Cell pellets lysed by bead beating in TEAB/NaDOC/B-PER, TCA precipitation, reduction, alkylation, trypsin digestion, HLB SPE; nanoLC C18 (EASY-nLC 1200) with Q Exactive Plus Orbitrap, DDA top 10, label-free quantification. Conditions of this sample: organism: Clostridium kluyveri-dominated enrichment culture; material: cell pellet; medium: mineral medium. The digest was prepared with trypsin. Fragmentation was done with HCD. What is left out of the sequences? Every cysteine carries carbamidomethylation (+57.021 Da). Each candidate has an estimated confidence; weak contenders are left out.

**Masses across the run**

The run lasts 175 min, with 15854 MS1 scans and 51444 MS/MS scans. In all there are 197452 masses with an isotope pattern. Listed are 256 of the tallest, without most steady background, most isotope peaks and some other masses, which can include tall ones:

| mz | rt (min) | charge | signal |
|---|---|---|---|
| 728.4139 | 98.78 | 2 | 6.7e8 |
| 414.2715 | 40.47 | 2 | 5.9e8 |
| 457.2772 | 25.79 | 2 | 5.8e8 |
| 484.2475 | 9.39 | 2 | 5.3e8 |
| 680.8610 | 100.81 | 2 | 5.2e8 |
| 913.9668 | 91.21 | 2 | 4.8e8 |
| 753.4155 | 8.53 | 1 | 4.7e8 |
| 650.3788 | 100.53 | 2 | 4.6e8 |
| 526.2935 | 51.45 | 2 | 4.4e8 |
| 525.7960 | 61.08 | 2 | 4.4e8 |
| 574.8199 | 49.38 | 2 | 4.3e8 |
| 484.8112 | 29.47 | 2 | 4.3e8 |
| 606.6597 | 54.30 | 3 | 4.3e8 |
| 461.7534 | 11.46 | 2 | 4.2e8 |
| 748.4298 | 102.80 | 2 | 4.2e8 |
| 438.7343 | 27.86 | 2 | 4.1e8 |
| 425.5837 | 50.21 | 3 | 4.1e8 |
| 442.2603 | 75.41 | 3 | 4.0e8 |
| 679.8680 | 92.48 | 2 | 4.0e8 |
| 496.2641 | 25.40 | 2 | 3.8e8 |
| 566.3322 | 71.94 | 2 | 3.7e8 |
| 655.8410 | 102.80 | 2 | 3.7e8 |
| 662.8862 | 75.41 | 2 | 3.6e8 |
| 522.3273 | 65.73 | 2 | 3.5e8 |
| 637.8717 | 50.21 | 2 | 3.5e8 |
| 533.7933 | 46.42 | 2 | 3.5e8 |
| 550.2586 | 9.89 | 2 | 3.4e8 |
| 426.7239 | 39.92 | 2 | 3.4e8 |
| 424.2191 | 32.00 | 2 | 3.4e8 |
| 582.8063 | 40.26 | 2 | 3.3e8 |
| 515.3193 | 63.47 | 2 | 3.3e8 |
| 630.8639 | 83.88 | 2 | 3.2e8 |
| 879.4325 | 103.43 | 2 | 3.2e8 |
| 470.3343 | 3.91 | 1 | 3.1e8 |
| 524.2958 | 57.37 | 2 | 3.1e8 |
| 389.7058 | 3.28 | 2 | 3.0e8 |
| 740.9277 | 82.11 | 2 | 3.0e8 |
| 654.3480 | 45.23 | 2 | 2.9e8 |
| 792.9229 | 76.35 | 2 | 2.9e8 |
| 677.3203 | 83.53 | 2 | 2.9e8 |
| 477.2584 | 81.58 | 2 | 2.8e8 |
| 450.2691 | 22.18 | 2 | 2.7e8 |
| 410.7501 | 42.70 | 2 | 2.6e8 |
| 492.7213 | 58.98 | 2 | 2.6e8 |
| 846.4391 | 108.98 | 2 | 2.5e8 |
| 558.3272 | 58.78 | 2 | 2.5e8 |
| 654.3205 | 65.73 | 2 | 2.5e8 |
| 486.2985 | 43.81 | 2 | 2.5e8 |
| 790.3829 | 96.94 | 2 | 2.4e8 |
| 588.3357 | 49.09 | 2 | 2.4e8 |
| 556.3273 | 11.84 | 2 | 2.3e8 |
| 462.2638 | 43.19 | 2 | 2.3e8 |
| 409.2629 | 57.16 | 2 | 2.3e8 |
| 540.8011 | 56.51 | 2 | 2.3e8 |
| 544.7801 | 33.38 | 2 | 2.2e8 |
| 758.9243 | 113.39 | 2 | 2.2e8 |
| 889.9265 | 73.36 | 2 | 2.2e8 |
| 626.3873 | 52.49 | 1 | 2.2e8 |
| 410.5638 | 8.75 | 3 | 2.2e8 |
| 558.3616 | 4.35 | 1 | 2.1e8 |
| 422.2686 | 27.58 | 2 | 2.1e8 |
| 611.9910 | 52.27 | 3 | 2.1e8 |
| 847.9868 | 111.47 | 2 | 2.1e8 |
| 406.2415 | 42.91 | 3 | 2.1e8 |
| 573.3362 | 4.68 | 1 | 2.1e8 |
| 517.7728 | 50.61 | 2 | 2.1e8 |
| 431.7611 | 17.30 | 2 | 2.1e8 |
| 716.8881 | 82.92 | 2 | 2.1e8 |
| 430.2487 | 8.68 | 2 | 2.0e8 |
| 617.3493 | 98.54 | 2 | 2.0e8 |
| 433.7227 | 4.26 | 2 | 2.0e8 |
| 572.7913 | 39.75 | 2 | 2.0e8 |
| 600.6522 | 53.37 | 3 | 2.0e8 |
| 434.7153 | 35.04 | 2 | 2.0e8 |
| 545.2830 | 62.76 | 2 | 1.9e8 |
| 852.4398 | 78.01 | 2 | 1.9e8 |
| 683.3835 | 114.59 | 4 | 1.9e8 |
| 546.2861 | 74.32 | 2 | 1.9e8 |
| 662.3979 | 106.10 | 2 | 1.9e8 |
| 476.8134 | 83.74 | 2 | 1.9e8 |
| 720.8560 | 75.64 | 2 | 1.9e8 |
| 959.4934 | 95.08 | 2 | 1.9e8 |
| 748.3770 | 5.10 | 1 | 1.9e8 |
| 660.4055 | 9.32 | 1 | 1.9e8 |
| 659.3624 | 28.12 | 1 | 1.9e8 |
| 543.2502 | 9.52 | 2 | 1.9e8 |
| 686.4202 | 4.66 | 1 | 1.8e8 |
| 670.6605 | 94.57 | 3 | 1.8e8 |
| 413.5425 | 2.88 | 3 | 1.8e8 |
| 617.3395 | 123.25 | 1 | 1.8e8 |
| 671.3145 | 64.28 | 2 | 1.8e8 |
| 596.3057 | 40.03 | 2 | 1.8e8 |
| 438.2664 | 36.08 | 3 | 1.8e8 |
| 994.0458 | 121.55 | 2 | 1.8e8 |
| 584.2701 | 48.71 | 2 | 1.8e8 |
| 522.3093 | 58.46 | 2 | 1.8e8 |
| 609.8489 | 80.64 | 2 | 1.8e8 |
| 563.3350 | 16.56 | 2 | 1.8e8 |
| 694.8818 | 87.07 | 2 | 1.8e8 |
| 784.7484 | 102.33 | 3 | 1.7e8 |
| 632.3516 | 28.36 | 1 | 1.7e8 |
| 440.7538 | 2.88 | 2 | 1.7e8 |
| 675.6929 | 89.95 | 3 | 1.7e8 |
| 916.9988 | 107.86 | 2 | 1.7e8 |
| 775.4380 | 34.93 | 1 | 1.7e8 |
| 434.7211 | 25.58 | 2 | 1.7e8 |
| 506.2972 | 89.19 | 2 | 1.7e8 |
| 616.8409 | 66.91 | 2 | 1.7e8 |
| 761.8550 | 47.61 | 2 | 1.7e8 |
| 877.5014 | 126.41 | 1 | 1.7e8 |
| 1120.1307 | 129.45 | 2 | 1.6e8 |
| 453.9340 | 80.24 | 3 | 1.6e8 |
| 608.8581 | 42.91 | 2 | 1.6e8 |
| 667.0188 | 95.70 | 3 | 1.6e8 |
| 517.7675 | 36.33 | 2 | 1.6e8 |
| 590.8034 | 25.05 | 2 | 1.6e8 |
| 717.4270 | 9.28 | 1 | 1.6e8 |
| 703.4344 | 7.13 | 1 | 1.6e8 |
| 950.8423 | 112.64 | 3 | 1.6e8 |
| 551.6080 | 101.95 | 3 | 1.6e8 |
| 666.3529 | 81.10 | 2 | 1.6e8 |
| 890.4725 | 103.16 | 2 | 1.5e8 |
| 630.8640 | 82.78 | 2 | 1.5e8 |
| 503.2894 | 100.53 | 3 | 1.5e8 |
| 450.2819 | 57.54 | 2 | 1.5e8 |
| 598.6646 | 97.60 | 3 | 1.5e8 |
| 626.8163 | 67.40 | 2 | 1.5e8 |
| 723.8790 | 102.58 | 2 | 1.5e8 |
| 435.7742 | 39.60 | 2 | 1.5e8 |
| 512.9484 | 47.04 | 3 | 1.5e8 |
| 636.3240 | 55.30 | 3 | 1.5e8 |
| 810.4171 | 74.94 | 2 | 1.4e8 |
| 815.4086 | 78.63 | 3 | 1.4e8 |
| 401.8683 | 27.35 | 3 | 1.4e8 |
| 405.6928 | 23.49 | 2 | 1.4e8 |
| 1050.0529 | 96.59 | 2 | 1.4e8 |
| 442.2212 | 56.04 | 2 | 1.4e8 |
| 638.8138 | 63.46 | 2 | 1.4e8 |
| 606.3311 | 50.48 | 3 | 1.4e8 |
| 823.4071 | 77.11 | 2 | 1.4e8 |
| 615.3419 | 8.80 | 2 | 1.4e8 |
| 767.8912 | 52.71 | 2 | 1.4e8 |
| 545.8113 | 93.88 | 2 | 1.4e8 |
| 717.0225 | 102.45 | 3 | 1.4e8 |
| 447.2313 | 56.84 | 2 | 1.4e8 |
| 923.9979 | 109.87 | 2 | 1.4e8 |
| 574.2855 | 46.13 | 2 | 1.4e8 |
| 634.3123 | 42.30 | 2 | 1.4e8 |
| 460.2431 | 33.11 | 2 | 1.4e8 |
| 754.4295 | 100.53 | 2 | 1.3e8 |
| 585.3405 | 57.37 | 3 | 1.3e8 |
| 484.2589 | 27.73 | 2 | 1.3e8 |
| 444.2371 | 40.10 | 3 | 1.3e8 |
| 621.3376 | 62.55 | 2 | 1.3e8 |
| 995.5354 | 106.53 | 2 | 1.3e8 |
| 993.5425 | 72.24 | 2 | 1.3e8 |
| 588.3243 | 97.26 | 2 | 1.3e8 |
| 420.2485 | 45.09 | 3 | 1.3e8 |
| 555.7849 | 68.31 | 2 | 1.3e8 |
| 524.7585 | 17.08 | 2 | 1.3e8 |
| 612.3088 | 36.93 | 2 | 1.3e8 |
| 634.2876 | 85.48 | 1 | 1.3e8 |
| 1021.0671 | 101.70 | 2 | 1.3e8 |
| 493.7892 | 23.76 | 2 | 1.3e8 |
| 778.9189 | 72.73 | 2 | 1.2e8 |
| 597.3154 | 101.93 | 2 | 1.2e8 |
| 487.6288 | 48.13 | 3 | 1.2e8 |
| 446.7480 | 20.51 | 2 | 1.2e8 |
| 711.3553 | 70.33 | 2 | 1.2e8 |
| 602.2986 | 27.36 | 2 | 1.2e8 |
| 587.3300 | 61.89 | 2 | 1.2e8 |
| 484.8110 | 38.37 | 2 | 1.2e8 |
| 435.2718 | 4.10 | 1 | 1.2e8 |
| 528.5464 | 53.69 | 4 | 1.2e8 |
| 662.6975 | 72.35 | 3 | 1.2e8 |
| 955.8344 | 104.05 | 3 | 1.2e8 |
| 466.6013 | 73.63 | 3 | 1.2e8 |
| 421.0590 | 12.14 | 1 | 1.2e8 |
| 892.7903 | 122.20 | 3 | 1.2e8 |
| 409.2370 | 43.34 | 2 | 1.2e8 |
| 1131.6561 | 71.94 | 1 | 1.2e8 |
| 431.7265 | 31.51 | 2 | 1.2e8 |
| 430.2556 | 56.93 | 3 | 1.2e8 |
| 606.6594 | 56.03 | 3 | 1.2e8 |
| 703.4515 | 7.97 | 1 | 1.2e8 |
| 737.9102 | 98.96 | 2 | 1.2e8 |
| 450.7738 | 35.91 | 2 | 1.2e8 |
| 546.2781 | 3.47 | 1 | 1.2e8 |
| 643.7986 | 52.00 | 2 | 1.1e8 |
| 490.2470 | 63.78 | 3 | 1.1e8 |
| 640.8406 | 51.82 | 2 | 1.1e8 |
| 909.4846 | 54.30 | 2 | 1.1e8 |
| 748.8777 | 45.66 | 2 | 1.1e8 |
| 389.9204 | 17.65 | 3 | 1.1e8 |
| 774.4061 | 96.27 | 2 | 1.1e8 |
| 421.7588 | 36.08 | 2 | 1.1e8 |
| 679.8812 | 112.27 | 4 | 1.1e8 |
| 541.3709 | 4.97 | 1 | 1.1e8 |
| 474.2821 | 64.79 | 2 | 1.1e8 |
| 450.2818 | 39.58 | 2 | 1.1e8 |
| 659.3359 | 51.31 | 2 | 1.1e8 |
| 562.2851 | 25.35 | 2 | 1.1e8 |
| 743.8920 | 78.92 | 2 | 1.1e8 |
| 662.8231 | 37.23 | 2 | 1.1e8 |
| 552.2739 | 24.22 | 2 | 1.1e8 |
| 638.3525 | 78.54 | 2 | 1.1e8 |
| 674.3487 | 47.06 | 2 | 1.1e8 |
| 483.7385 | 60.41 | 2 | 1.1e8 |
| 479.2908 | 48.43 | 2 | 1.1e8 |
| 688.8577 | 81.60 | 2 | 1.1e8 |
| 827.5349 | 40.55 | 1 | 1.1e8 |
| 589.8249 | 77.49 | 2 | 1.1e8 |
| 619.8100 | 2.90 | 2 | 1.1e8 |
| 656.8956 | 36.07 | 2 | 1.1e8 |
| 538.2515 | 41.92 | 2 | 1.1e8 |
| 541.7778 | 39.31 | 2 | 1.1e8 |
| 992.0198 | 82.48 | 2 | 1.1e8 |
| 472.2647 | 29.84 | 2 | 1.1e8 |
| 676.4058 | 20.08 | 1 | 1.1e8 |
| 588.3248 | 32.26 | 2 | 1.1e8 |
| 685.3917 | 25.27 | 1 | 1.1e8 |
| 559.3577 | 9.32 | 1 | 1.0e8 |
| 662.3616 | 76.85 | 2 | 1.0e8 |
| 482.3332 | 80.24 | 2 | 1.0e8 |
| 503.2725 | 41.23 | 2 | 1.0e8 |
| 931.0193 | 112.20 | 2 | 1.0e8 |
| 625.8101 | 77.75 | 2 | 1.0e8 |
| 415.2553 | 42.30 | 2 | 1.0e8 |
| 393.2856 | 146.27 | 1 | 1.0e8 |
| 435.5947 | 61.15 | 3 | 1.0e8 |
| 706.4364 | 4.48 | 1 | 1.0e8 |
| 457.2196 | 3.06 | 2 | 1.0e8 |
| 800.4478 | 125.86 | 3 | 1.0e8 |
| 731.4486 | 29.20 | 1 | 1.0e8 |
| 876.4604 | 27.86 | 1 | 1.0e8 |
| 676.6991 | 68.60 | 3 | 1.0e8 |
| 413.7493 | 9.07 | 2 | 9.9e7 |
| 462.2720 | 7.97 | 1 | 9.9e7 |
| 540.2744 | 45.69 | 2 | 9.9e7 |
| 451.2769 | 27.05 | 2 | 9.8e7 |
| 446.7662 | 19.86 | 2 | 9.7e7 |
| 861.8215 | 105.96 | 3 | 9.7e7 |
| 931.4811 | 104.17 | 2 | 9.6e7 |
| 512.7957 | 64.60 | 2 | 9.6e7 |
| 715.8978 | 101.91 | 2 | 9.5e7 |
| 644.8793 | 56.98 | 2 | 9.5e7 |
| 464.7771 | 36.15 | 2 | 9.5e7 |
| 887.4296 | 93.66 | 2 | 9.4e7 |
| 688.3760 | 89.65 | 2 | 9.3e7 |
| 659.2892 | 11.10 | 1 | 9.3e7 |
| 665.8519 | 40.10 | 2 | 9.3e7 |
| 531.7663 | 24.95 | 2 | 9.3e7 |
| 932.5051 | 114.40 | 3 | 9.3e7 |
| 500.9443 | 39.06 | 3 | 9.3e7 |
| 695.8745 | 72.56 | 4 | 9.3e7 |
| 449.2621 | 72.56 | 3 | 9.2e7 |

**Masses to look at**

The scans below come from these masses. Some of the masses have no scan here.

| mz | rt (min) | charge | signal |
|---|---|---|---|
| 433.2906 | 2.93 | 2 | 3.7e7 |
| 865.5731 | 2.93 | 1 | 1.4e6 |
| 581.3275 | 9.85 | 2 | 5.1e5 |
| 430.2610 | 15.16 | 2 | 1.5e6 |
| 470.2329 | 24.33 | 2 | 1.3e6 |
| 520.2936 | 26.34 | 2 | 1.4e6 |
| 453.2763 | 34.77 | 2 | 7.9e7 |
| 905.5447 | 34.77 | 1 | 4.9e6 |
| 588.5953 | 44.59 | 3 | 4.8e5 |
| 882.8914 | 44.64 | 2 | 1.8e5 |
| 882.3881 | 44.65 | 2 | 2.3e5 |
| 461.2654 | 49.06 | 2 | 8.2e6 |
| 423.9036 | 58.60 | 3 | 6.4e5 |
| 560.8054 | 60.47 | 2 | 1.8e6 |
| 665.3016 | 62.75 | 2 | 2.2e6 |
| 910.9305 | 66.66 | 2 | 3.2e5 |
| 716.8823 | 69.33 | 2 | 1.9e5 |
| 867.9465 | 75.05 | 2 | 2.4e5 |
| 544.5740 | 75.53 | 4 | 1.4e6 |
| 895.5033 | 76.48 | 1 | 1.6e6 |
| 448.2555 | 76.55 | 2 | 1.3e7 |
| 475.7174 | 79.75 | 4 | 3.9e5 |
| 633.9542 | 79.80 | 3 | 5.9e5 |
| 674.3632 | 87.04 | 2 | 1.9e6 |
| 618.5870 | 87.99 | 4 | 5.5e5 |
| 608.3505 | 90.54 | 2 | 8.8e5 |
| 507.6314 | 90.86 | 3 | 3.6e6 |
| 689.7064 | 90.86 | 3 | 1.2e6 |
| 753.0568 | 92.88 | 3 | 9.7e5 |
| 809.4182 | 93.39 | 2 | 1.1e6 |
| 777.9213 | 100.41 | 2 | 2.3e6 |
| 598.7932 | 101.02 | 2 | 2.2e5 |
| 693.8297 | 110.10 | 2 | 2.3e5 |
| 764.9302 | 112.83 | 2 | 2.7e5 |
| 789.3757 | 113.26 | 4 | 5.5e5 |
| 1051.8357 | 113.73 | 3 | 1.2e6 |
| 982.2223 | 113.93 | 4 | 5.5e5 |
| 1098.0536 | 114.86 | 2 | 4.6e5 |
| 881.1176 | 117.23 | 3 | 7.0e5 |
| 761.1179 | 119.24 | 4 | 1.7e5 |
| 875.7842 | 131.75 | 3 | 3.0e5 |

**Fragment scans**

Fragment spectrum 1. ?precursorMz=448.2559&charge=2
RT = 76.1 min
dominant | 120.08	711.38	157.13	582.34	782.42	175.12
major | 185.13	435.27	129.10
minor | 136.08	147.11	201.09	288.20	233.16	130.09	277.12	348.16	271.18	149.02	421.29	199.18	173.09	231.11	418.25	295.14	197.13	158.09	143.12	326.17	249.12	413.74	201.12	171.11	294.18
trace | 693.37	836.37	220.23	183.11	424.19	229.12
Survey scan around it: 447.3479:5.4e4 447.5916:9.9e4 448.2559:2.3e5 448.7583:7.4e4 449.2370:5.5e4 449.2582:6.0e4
Rank 1: LAEFFIR (99%)
What each peak is:
- 120.08: immonium F
- 157.13: a2
- 158.09: y1-NH3
- 173.09: internal-AE-CO
- 175.12: y1
- 185.13: b2
- 201.09: internal-AE
- 249.12: internal-EF-CO
- 271.18: y2-NH3
- 277.12: internal-EF
- 288.20: y2
- 295.14: internal-FF
- 348.16: internal-AEF
- 418.25: y3-NH3
- 424.19: internal-EFF
- 435.27: y3
- 582.34: y4
- 693.37: y5-H2O
- 711.38: y5
- 782.42: y6

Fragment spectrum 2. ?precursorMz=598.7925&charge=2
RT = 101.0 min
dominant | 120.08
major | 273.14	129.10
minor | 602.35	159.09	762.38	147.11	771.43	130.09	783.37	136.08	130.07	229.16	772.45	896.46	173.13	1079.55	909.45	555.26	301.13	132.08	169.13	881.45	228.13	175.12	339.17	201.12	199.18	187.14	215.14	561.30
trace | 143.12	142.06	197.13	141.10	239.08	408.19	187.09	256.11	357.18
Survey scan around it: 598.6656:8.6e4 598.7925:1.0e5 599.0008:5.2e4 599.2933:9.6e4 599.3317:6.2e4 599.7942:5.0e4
Rank 1: NWILDFCTK (99%)
What each peak is:
- 120.08: immonium F
- 129.10: y1-H2O
- 130.09: y1-NH3
- 147.11: y1
- 159.09: immonium W
- 273.14: a2
- 301.13: b2
- 408.19: y3
- 555.26: y4
- 783.37: y6
- 896.46: y7

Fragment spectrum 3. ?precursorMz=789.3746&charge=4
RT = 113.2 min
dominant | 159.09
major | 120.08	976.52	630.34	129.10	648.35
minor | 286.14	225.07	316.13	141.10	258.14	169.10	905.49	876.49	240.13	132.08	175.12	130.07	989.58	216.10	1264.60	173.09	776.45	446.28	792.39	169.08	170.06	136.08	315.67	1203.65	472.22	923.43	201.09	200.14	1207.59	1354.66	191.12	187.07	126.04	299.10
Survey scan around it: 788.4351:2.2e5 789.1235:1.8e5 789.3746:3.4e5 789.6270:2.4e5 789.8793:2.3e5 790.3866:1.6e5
Rank 1: DGLWEAFNNYHMGITAENIAEKW(+15.99)GITR selected as M+2 (40%) or anything else (60%)
What each peak is:
- 120.08: immonium F
- 136.08: immonium Y
- 159.09: immonium W
- 173.09: internal-TA
- 175.12: y1
- 201.09: internal-EA
- 258.14: a3
- 286.14: b3
- 315.67: y5-H2O++
- 316.13: internal-WE
- 446.28: y4
- 472.22: b4
- 630.34: y5-H2O
- 648.35: y5
- 776.45: y6
- 905.49: y7
- 976.52: y8
- 1203.65: y10

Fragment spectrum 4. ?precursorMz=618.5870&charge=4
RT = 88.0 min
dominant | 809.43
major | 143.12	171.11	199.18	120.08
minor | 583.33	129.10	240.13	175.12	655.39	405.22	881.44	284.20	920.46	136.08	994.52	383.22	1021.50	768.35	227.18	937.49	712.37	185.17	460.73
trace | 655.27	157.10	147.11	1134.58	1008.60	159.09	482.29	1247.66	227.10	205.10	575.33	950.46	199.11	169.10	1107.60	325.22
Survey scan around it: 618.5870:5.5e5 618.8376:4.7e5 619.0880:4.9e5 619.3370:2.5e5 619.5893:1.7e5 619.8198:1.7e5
Rank 1: AVIITDSDHVILSAVQPETVAHR (90%)
What each peak is:
- 143.12: a2
- 171.11: b2
- 175.12: y1
- 199.11: internal-PE-CO
- 199.18: internal-II-CO
- 227.10: internal-PE
- 227.18: internal-II
- 284.20: b3
- 383.22: y3
- 405.22: y7++
- 460.73: y8-NH3++
- 482.29: y4
- 583.33: y5
- 712.37: y6
- 809.43: y7
- 920.46: y8-NH3
- 937.49: y8
- 1107.60: y10

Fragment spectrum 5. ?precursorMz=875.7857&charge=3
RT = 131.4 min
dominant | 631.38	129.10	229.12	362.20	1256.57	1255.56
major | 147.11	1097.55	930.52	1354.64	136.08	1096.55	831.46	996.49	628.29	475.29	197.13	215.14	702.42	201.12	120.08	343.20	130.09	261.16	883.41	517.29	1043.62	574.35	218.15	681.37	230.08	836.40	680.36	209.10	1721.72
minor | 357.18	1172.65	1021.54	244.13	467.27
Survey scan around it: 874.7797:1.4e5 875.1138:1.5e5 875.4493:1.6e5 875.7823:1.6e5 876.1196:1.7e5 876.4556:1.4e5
Rank 1: DLGIHSEMISDGVVELVEAGVITNK (99%)
What each peak is:
- 129.10: y1-H2O
- 130.09: y1-NH3
- 147.11: y1
- 197.13: internal-IT-H2O
- 201.12: a2
- 215.14: internal-IT
- 229.12: b2
- 244.13: y2-NH3
- 261.16: y2
- 343.20: y7-NH3++
- 357.18: internal-VEAG
- 362.20: y3
- 475.29: y4
- 574.35: y5
- 628.29: b12++
- 631.38: y6
- 702.42: y7
- 831.46: y8
- 883.41: b8
- 930.52: y9
- 996.49: b9
- 1043.62: y10
- 1172.65: y11
- 1255.56: b12
- 1256.57: b12 isotope
- 1354.64: b13

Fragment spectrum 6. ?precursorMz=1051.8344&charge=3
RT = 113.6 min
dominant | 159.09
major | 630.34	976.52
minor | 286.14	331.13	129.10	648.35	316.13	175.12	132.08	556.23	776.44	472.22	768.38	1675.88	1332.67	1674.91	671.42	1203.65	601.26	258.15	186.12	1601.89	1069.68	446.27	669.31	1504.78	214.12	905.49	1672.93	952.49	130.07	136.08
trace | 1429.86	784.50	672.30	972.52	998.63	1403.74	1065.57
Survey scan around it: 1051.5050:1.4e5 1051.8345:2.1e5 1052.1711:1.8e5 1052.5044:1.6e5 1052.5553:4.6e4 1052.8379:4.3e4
Rank 1: DGLWEAFNNYHMGITAENIAEKW(+15.99)GITR selected as M+1 (95%)
What each peak is:
- 136.08: immonium Y
- 159.09: immonium W
- 175.12: y1
- 186.12: y3-H2O++
- 258.15: a3
- 286.14: b3
- 316.13: internal-WE
- 446.27: y4
- 472.22: b4
- 601.26: b5
- 630.34: y5-H2O
- 648.35: y5
- 672.30: b6
- 776.44: y6
- 905.49: y7
- 976.52: y8
- 1203.65: y10
- 1403.74: y12
- 1504.78: y13

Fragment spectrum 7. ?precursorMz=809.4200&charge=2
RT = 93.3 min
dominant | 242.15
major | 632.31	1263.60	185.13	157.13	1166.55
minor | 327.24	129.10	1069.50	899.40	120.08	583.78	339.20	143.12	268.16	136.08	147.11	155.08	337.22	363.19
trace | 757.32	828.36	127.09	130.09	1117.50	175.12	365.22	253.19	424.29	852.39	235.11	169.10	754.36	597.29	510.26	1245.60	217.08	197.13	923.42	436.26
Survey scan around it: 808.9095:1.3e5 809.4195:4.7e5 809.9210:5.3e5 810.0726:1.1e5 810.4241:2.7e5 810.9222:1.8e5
Rank 1: ALGLPPGIAACSFSEK (99%)
What each peak is:
- 120.08: immonium F
- 127.09: internal-PG-CO
- 129.10: y1-H2O
- 130.09: y1-NH3
- 147.11: y1
- 155.08: internal-PG
- 157.13: a2
- 185.13: b2
- 217.08: internal-SE
- 235.11: internal-SF
- 242.15: b3
- 268.16: internal-GLP
- 337.22: b4-H2O
- 339.20: internal-PGIA
- 363.19: y3
- 365.22: internal-GLPP
- 436.26: internal-PPGIA
- 510.26: y4
- 583.78: y11++
- 597.29: y5
- 632.31: y12++
- 757.32: y6
- 828.36: y7
- 899.40: y8
- 1069.50: y10
- 1166.55: y11
- 1245.60: y12-H2O
- 1263.60: y12

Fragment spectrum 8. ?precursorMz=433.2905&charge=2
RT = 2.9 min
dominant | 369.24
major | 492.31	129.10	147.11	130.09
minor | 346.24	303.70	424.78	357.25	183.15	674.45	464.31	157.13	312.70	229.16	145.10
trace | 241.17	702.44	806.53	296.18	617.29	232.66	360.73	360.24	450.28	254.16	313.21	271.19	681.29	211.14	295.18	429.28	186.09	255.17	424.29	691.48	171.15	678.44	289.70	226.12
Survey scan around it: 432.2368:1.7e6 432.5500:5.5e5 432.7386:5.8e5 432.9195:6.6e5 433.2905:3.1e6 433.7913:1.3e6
Rank 1: RRPVPIK (95%)
What each peak is:
- 129.10: y1-H2O
- 130.09: y1-NH3
- 147.11: y1
- 255.17: b4++
- 295.18: b5-NH3++
- 296.18: b2-NH3
- 303.70: b5++
- 313.21: b2
- 357.25: y3
- 360.24: b6++
- 424.29: prec-H2O++
- 424.78: prec-NH3++
- 450.28: internal-RPVP
- 492.31: b4-NH3
- 702.44: b6-NH3

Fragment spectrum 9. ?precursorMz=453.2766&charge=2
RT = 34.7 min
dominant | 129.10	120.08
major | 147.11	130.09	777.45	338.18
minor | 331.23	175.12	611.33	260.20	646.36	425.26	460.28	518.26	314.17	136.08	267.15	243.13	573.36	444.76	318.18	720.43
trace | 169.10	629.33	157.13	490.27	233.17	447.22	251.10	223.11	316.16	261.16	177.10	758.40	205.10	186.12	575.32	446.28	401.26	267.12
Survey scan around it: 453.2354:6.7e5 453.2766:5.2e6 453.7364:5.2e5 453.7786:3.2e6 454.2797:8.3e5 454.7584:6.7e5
Rank 1: KGFIEALK (99%)
What each peak is:
- 120.08: immonium F
- 129.10: y1-H2O
- 130.09: y1-NH3
- 147.11: y1
- 169.10: b2-NH3
- 177.10: internal-GF-CO
- 186.12: b2
- 205.10: internal-GF
- 233.17: internal-FI-CO
- 243.13: internal-IE
- 260.20: y2
- 261.16: internal-FI
- 314.17: internal-IEA
- 316.16: b3-NH3
- 318.18: internal-GFI
- 331.23: y3
- 444.76: prec-NH3++
- 446.28: b4
- 447.22: internal-GFIE
- 460.28: y4
- 573.36: y5
- 575.32: b5
- 629.33: b6-NH3
- 646.36: b6
- 720.43: y6
- 777.45: y7

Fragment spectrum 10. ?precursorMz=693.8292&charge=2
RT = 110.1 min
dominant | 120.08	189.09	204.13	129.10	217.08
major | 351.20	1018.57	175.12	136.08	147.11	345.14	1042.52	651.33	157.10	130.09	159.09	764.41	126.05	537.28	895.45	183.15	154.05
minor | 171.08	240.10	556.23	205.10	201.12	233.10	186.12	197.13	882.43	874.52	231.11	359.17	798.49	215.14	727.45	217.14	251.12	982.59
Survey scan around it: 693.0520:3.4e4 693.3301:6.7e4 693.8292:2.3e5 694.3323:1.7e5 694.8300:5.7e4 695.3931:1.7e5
Rank 1: SEQFMLNWFGK (99%)
What each peak is:
- 120.08: immonium F
- 129.10: y1-H2O
- 130.09: y1-NH3
- 147.11: y1
- 159.09: immonium W
- 186.12: y2-H2O
- 189.09: a2
- 204.13: y2
- 217.08: b2
- 345.14: b3
- 351.20: y3
- 359.17: internal-MLN
- 537.28: y4
- 651.33: y5
- 764.41: y6
- 895.45: y7
- 1042.52: y8

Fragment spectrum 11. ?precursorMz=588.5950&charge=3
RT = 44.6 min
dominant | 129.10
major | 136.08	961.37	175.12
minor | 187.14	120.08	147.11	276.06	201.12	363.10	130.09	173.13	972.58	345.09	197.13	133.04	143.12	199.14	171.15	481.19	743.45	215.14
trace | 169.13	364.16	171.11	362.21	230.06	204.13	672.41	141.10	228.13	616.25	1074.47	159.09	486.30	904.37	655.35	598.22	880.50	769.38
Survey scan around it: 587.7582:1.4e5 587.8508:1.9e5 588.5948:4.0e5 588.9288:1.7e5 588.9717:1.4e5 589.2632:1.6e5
Rank 1: CDSLITLGGGSSHDCGK (99%)
What each peak is:
- 129.10: y1-H2O
- 130.09: y1-NH3
- 133.04: a1
- 147.11: y1
- 204.13: y2
- 228.13: internal-LGG
- 276.06: b2
- 345.09: b3-H2O
- 363.10: b3
- 364.16: y3
- 481.19: y10++
- 616.25: y5
- 904.37: y9
- 961.37: y10
- 1074.47: y11

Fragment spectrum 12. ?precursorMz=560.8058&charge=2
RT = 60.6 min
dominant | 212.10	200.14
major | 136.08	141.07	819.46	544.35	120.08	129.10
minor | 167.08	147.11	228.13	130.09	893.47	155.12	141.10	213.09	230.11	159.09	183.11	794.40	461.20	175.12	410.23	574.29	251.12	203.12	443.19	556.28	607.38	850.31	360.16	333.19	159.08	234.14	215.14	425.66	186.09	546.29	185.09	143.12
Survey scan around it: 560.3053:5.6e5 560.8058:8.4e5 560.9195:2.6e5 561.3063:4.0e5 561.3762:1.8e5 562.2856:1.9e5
Rank 1: NIVFNADLSK (90%)
What each peak is:
- 120.08: immonium F
- 129.10: y1-H2O
- 130.09: y1-NH3
- 147.11: y1
- 200.14: a2
- 228.13: b2
- 234.14: y2
- 794.40: y7
- 893.47: y8

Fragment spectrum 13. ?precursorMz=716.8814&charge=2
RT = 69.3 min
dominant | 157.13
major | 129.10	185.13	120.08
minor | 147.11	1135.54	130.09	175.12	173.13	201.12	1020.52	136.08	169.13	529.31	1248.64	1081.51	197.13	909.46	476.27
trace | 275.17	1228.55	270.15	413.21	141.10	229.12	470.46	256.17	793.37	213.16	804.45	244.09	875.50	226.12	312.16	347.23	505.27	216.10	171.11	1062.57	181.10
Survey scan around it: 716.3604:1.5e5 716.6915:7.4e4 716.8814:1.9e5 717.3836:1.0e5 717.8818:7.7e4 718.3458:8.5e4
Rank 1: AIIDSENTIESIK (98%)
What each peak is:
- 129.10: y1-H2O
- 130.09: y1-NH3
- 147.11: y1
- 157.13: a2
- 173.13: internal-SI-CO
- 185.13: b2
- 201.12: internal-SI
- 216.10: internal-NT
- 229.12: internal-ID
- 244.09: internal-EN
- 347.23: y3
- 476.27: y4
- 804.45: y7
- 1020.52: y9
- 1135.54: y10
- 1248.64: y11

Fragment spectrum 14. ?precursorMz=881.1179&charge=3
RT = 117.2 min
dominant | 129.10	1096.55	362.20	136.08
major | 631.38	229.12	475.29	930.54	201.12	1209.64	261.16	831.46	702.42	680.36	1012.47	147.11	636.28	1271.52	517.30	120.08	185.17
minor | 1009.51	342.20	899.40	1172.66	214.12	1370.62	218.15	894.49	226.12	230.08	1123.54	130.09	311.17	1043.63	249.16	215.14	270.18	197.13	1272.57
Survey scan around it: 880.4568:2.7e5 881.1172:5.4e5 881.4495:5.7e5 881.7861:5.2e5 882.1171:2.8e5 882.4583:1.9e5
Compared with scan 5, this peptide measures about 16.00 Da heavier. Shared peaks include scan 5's y1, y2, y3, y4, y6, y7, y8 and y11. Shifted by that mass, divided by the ion's charge: that scan's b8 to 899.40, b9 to 1012.47, b12++ to 636.28, b13 to 1370.62.
Rank 1: DLGIHSEM(+15.99)ISDGVVELVEAGVITNK (98%)
What each peak is:
- 129.10: y1-H2O
- 130.09: y1-NH3
- 147.11: y1
- 197.13: internal-IT-H2O
- 201.12: a2
- 215.14: internal-IT
- 229.12: b2
- 261.16: y2
- 270.18: internal-GVI
- 342.20: internal-VEL
- 362.20: y3
- 475.29: y4
- 631.38: y6
- 636.28: b12++
- 702.42: y7
- 831.46: y8
- 899.40: b8
- 1012.47: b9
- 1172.66: y11
- 1370.62: b13

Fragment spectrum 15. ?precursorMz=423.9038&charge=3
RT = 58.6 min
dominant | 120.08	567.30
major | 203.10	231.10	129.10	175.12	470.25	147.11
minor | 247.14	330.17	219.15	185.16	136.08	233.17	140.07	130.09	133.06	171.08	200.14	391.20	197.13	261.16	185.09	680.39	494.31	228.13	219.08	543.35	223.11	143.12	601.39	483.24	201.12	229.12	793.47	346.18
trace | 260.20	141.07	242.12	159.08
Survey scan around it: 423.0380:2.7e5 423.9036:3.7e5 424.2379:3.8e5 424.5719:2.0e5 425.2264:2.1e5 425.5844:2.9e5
Rank 1: TEVFLLPSAHR (99%)
What each peak is:
- 120.08: immonium F
- 141.07: internal-SA-H2O
- 159.08: internal-SA
- 175.12: y1
- 185.09: internal-PS
- 201.12: internal-EV-CO
- 203.10: a2
- 219.15: internal-VF-CO
- 229.12: internal-EV
- 231.10: b2
- 233.17: internal-FL-CO
- 247.14: internal-VF
- 261.16: internal-FL
- 330.17: b3
- 470.25: y4
- 567.30: y5
- 680.39: y6
- 793.47: y7

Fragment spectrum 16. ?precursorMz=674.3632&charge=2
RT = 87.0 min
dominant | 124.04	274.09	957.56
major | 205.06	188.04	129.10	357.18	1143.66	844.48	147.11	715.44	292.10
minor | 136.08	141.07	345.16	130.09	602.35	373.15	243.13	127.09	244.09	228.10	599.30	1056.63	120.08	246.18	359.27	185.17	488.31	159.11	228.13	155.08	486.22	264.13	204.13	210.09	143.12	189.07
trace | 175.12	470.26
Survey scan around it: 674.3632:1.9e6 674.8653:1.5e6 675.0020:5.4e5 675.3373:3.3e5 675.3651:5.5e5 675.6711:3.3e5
Rank 1: GM(+15.99)SVLELNELVK (99%)
What each peak is:
- 129.10: y1-H2O
- 130.09: y1-NH3
- 141.07: b2-CH4SO
- 147.11: y1
- 205.06: b2
- 228.10: b3-CH4SO
- 228.13: internal-LN
- 243.13: internal-LE
- 244.09: internal-NE
- 246.18: y2
- 274.09: b3-H2O
- 292.10: b3
- 357.18: internal-ELN
- 359.27: y3
- 373.15: b4-H2O
- 470.26: internal-LELN
- 486.22: internal-ELNE
- 488.31: y4
- 602.35: y5
- 715.44: y6
- 844.48: y7
- 957.56: y8
- 1056.63: y9
- 1143.66: y10

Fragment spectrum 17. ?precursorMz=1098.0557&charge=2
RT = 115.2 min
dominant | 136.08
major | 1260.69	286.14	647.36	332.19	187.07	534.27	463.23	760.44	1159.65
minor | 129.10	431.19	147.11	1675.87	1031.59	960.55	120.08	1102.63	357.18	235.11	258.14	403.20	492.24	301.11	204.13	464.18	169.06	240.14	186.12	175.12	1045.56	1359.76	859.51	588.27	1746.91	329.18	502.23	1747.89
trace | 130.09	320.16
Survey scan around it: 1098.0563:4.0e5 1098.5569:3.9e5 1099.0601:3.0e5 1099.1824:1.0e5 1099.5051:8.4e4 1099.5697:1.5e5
Rank 1: EGVYAGGDSVTGAATVILAMGAGK (99%)
What each peak is:
- 129.10: y1-H2O
- 130.09: y1-NH3
- 136.08: immonium Y
- 147.11: y1
- 169.06: b2-H2O
- 186.12: y2-H2O
- 187.07: b2
- 204.13: y2
- 235.11: internal-YA
- 258.14: a3
- 286.14: b3
- 301.11: internal-AGGD
- 320.16: internal-GVY
- 329.18: internal-VTGA
- 332.19: y4
- 431.19: b4-H2O
- 463.23: y5
- 502.23: b5-H2O
- 534.27: y6
- 647.36: y7
- 760.44: y8
- 859.51: y9
- 960.55: y10
- 1031.59: y11
- 1102.63: y12
- 1159.65: y13
- 1260.69: y14
- 1359.76: y15
- 1675.87: y19
- 1746.91: y20

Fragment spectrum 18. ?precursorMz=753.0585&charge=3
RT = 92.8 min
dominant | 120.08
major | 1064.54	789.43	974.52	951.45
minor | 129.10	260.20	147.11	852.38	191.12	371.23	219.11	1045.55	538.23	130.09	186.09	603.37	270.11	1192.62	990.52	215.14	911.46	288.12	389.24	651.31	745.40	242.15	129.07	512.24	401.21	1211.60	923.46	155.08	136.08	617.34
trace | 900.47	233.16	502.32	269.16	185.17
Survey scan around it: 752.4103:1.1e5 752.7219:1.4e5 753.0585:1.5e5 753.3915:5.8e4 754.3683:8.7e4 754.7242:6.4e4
Rank 1: GGSIVGEHDVIFAGQGETIEIK selected as M+1 (99%)
What each peak is:
- 120.08: immonium F
- 129.07: internal-AG
- 129.10: y1-H2O
- 130.09: y1-NH3
- 147.11: y1
- 186.09: internal-GQ
- 191.12: internal-FA-CO
- 215.14: internal-TI
- 219.11: internal-FA
- 260.20: y2
- 270.11: internal-GET-H2O
- 288.12: internal-GET
- 371.23: y3-H2O
- 389.24: y3
- 502.32: y4
- 603.37: y5
- 789.43: y7
- 852.38: b9
- 900.47: y8-NH3
- 923.46: a10
- 951.45: b10
- 974.52: y9
- 1045.55: y10
- 1064.54: b11
- 1192.62: y11
- 1211.60: b12

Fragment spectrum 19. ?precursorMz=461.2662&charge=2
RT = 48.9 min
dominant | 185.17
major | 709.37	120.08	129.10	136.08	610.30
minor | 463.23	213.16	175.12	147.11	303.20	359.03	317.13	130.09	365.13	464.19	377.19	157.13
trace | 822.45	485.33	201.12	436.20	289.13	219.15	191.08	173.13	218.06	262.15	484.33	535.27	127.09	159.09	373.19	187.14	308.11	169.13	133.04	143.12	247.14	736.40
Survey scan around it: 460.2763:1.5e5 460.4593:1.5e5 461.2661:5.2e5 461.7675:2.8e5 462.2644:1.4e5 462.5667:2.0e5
Rank 1: VIVFCGVK (99%)
What each peak is:
- 120.08: immonium F
- 129.10: y1-H2O
- 130.09: y1-NH3
- 133.04: immonium C(cam)
- 147.11: y1
- 185.17: a2
- 213.16: b2
- 218.06: internal-CG
- 219.15: internal-VF-CO
- 247.14: internal-VF
- 303.20: y3
- 308.11: internal-FC
- 317.13: internal-CGV
- 365.13: internal-FCG
- 463.23: y4
- 610.30: y5
- 709.37: y6
- 822.45: y7

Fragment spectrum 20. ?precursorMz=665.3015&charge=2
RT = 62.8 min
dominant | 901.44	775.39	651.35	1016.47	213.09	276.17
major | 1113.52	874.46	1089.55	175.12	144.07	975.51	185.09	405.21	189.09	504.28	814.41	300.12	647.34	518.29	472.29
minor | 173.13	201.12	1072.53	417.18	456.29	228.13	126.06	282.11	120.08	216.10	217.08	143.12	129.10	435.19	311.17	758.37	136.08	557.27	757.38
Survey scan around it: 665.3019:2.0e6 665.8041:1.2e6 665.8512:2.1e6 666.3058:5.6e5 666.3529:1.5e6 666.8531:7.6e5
Rank 1: DTPDSYFVETR (99%)
What each peak is:
- 120.08: immonium F
- 136.08: immonium Y
- 175.12: y1
- 185.09: internal-PD-CO
- 189.09: a2
- 213.09: internal-PD
- 217.08: b2
- 276.17: y2
- 282.11: internal-PDS-H2O
- 300.12: internal-PDS
- 405.21: y3
- 504.28: y4
- 557.27: y9++
- 651.35: y5
- 814.41: y6
- 901.44: y7
- 1016.47: y8
- 1113.52: y9
Probably mixed in: AGINTVQELTER, 2+, precursor 665.85. Ions: y4 518.29, y5 647.34, y6 775.39, y7 874.46, y8 975.51, y9 1089.55

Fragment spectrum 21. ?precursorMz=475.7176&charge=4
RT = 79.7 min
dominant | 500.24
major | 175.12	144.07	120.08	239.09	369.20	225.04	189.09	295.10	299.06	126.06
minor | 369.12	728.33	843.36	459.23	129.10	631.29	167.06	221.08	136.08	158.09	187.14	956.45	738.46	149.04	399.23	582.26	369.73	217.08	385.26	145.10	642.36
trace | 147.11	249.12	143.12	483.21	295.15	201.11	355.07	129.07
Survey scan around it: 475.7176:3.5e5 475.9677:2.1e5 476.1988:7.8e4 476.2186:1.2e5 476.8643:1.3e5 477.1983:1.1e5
Rank 1: DTIDSLHEFNPMMGHR (90%)
What each peak is:
- 120.08: immonium F
- 158.09: y1-NH3
- 175.12: y1
- 189.09: a2
- 217.08: b2
- 295.15: y2-NH3
- 369.20: y3
- 483.21: y4-NH3
- 500.24: y4
- 631.29: y5
- 728.33: y6

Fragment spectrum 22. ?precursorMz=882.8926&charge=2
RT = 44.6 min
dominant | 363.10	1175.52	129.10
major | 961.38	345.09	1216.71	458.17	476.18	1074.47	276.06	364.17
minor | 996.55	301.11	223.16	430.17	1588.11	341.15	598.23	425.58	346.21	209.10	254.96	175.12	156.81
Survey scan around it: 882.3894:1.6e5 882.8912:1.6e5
Rank 1: CDSLITLGGGSSHDCGK selected as M+1 (90%)
What each peak is:
- 129.10: y1-H2O
- 276.06: b2
- 345.09: b3-H2O
- 363.10: b3
- 364.17: y3
- 458.17: b4-H2O
- 476.18: b4
- 961.38: y10
- 1074.47: y11
- 1175.52: y12

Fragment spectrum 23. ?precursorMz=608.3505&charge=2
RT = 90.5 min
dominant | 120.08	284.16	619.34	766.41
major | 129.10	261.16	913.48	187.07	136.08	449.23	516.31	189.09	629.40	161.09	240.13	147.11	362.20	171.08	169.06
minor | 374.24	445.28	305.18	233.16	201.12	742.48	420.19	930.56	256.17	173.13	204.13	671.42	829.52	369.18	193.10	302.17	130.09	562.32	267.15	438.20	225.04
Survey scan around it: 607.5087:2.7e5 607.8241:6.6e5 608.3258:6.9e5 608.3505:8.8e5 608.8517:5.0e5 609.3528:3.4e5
Rank 1: EGVTSLIAAINK (99%)
What each peak is:
- 129.10: y1-H2O
- 130.09: y1-NH3
- 147.11: y1
- 169.06: b2-H2O
- 187.07: b2
- 256.17: internal-IAA
- 261.16: y2
- 284.16: internal-TSL-H2O
- 302.17: internal-TSL
- 369.18: b4-H2O
- 374.24: y3
- 445.28: y4
- 516.31: y5
- 629.40: y6
- 742.48: y7
- 829.52: y8
- 930.56: y9

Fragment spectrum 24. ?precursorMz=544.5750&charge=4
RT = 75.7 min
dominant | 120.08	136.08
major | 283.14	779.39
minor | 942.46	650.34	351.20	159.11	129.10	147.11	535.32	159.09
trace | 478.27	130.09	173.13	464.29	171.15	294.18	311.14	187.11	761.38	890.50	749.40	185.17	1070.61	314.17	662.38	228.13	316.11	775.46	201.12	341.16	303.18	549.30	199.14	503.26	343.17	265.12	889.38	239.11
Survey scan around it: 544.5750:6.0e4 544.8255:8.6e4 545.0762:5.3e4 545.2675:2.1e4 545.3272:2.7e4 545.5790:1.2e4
Rank 1: VSVLNIHTIKPIDKDEIIK (60%) or anything else (40%)
What each peak is:
- 129.10: y1-H2O
- 130.09: y1-NH3
- 147.11: y1
- 159.11: a2
- 187.11: b2
- 478.27: y8-H2O++
- 775.46: y13++
- 1070.61: y9

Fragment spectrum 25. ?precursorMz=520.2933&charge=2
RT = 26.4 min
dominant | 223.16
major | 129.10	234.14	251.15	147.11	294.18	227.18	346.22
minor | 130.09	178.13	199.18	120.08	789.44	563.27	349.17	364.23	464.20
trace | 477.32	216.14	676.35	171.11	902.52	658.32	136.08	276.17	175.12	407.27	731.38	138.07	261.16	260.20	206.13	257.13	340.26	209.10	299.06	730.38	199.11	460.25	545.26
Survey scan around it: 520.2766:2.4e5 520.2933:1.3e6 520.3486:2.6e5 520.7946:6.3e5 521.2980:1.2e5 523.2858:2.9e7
Rank 1: HILIVDDSK (99%)
What each peak is:
- 129.10: y1-H2O
- 130.09: y1-NH3
- 147.11: y1
- 199.18: internal-IL-CO
- 216.14: y2-H2O
- 223.16: a2
- 227.18: internal-IL
- 234.14: y2
- 251.15: b2
- 340.26: internal-ILI
- 346.22: b3-H2O
- 349.17: y3
- 364.23: b3
- 464.20: y4
- 477.32: b4
- 545.26: y5-H2O
- 563.27: y5
- 676.35: y6
- 789.44: y7
- 902.52: y8

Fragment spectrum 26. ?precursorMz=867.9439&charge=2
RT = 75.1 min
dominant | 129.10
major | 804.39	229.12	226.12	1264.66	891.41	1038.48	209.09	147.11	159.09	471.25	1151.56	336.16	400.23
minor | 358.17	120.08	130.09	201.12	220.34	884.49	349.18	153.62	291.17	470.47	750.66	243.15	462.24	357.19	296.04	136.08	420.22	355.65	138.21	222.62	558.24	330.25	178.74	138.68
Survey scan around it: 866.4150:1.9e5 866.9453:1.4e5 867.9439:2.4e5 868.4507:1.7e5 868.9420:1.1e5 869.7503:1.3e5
Rank 1: NKDIIIFGNEELSDK (90%)
What each peak is:
- 120.08: immonium F
- 129.10: y1-H2O
- 130.09: y1-NH3
- 147.11: y1
- 226.12: b2-NH3
- 243.15: b2
- 349.18: y3
- 358.17: b3
- 471.25: b4
- 884.49: b8-NH3
- 891.41: y8
- 1038.48: y9
- 1151.56: y10
- 1264.66: y11

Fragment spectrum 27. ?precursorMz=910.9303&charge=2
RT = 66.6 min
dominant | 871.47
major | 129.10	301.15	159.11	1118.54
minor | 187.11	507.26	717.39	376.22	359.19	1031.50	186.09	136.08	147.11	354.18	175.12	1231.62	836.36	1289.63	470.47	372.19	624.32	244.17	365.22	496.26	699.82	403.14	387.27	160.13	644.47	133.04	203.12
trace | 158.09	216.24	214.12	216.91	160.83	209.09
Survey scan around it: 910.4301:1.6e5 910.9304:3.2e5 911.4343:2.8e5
Rank 1: SVNACGLSCPGPLMQTK selected as M+1 (99%)
What each peak is:
- 129.10: y1-H2O
- 133.04: immonium C(cam)
- 147.11: y1
- 158.09: internal-NA-CO
- 159.11: a2
- 186.09: internal-NA
- 187.11: b2
- 214.12: internal-VN
- 301.15: b3
- 354.18: b4-H2O
- 359.19: y3-NH3
- 365.22: internal-PGPL
- 372.19: b4
- 376.22: y3
- 403.14: internal-NACG
- 507.26: y4
- 624.32: internal-PGPLMQ
- 717.39: y6
- 871.47: y8
- 1031.50: y9
- 1118.54: y10
- 1231.62: y11

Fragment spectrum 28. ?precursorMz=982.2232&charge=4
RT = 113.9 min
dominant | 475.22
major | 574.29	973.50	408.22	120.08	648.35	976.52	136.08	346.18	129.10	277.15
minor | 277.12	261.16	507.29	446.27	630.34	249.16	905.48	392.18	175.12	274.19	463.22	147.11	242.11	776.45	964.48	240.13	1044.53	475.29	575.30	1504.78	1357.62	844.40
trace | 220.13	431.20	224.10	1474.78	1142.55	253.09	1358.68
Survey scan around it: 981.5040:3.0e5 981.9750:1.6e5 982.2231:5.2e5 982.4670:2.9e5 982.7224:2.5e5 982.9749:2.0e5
Rank 1: IYDAMLHDGLIDSFNNYHMGITAENIAEKW(+15.99)GITR selected as M+1 (90%)
What each peak is:
- 120.08: immonium F
- 136.08: immonium Y
- 175.12: y1
- 249.16: a2
- 277.15: b2
- 392.18: b3
- 431.20: internal-DAML
- 446.27: y4
- 463.22: b4
- 630.34: y5-H2O
- 648.35: y5
- 776.45: y6
- 844.40: b7
- 905.48: y7
- 976.52: y8
- 1504.78: y13

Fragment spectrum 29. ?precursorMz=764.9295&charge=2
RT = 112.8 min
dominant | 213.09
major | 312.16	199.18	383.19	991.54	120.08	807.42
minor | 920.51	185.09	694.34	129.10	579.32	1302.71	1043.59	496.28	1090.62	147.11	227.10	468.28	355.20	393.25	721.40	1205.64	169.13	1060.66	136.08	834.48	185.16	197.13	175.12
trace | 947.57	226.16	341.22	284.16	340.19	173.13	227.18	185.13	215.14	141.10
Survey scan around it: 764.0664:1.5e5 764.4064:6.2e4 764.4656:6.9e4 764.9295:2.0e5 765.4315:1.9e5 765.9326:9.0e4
Rank 1: LIPDVAILDADFVK (99%)
What each peak is:
- 120.08: immonium F
- 129.10: y1-H2O
- 147.11: y1
- 199.18: a2
- 227.18: b2
- 312.16: internal-PDV
- 383.19: internal-PDVA
- 393.25: y3
- 496.28: y9++
- 579.32: y5
- 694.34: y6
- 807.42: y7
- 920.51: y8
- 991.54: y9
- 1090.62: y10
- 1205.64: y11
- 1302.71: y12

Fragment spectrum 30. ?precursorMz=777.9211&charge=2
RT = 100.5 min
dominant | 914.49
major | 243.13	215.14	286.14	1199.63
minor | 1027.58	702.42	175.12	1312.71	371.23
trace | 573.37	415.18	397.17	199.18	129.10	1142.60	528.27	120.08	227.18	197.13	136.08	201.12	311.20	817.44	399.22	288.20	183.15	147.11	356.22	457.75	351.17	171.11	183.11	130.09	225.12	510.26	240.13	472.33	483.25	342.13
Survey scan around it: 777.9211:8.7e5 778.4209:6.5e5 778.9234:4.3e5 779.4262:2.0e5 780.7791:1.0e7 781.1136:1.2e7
Rank 1: IEIGDLPDETAIIR (99%)
What each peak is:
- 171.11: internal-IG
- 175.12: y1
- 199.18: internal-II-CO
- 215.14: a2
- 225.12: b2-H2O
- 227.18: internal-II
- 243.13: b2
- 286.14: internal-IGD
- 288.20: y2
- 342.13: internal-PDE
- 356.22: b3
- 399.22: internal-IGDL
- 415.18: internal-EIGD
- 457.75: y8++
- 472.33: y4
- 510.26: b5-H2O
- 528.27: b5
- 573.37: y5
- 702.42: y6
- 817.44: y7
- 914.49: y8
- 1027.58: y9
- 1142.60: y10
- 1199.63: y11
- 1312.71: y12

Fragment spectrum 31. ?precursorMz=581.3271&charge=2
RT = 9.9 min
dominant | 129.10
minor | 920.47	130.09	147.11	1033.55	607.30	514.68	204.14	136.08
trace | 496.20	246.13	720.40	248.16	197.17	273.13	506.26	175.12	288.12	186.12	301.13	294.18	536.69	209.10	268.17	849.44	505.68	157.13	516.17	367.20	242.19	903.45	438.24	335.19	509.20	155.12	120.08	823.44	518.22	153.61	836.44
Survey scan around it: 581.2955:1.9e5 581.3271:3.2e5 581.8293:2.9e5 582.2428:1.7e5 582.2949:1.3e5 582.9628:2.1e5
Rank 1: KLAEITGNSTK (99%)
What each peak is:
- 129.10: y1-H2O
- 130.09: y1-NH3
- 147.11: y1
- 242.19: b2
- 248.16: y2
- 335.19: y3
- 506.26: y5
- 607.30: y6
- 720.40: y7
- 849.44: y8
- 903.45: y9-NH3
- 920.47: y9
- 1033.55: y10

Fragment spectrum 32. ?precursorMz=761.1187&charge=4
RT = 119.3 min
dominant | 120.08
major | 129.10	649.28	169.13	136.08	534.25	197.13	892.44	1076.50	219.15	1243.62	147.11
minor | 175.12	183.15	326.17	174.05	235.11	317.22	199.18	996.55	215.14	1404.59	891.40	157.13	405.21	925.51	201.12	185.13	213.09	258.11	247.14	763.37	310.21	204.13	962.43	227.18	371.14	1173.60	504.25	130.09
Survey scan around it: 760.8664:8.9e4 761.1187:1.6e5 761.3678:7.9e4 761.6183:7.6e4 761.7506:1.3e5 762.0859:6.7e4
Rank 1: FVEQMVSEFTENEVKPIAAEIDETER selected as M+1 (85%) or anything else (15%)
What each peak is:
- 120.08: immonium F
- 175.12: y1
- 219.15: a2
- 247.14: b2
- 405.21: y3
- 504.25: b4
- 534.25: y4
- 649.28: y5
- 891.40: y7
- 962.43: y8
- 1243.62: y11

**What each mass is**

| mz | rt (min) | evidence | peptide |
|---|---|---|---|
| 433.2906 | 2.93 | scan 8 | RRPVPIK |
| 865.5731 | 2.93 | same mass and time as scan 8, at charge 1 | RRPVPIK |
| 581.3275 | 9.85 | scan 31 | KLAEITGNSTK |
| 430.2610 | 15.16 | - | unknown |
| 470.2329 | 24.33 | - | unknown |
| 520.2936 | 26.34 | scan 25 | HILIVDDSK |
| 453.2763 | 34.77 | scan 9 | KGFIEALK |
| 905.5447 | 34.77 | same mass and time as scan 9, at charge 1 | KGFIEALK |
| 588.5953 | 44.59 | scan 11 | CDSLITLGGGSSHDCGK |
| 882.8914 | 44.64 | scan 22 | CDSLITLGGGSSHDCGK selected as M+1 |
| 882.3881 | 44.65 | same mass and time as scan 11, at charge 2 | CDSLITLGGGSSHDCGK |
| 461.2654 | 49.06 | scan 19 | VIVFCGVK |
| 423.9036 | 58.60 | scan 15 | TEVFLLPSAHR |
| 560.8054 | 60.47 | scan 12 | NIVFNADLSK |
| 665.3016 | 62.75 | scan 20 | DTPDSYFVETR |
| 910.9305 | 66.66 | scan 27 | SVNACGLSCPGPLMQTK selected as M+1 |
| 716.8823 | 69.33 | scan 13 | AIIDSENTIESIK |
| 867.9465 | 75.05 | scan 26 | NKDIIIFGNEELSDK |
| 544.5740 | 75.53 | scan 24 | VSVLNIHTIKPIDKDEIIK (uncertain) |
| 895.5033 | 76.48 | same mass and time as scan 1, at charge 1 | LAEFFIR |
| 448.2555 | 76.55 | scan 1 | LAEFFIR |
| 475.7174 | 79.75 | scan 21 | DTIDSLHEFNPMMGHR |
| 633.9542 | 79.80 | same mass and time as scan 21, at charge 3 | DTIDSLHEFNPMMGHR |
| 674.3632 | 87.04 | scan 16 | GM(+15.99)SVLELNELVK |
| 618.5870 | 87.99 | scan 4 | AVIITDSDHVILSAVQPETVAHR |
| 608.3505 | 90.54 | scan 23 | EGVTSLIAAINK |
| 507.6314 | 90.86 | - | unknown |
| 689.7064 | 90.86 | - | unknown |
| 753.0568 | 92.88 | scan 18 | GGSIVGEHDVIFAGQGETIEIK selected as M+1 |
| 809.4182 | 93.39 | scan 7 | ALGLPPGIAACSFSEK |
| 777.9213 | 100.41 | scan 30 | IEIGDLPDETAIIR |
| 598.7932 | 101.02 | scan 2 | NWILDFCTK |
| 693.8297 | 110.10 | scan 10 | SEQFMLNWFGK |
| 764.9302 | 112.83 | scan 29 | LIPDVAILDADFVK |
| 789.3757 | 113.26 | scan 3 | DGLWEAFNNYHMGITAENIAEKW(+15.99)GITR selected as M+2 (only a guess) |
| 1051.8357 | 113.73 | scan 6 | DGLWEAFNNYHMGITAENIAEKW(+15.99)GITR selected as M+1 |
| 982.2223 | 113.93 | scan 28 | IYDAMLHDGLIDSFNNYHMGITAENIAEKW(+15.99)GITR selected as M+1 |
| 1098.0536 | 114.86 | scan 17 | EGVYAGGDSVTGAATVILAMGAGK |
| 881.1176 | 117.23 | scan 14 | DLGIHSEM(+15.99)ISDGVVELVEAGVITNK |
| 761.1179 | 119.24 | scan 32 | FVEQMVSEFTENEVKPIAAEIDETER selected as M+1 |
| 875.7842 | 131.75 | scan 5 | DLGIHSEMISDGVVELVEAGVITNK |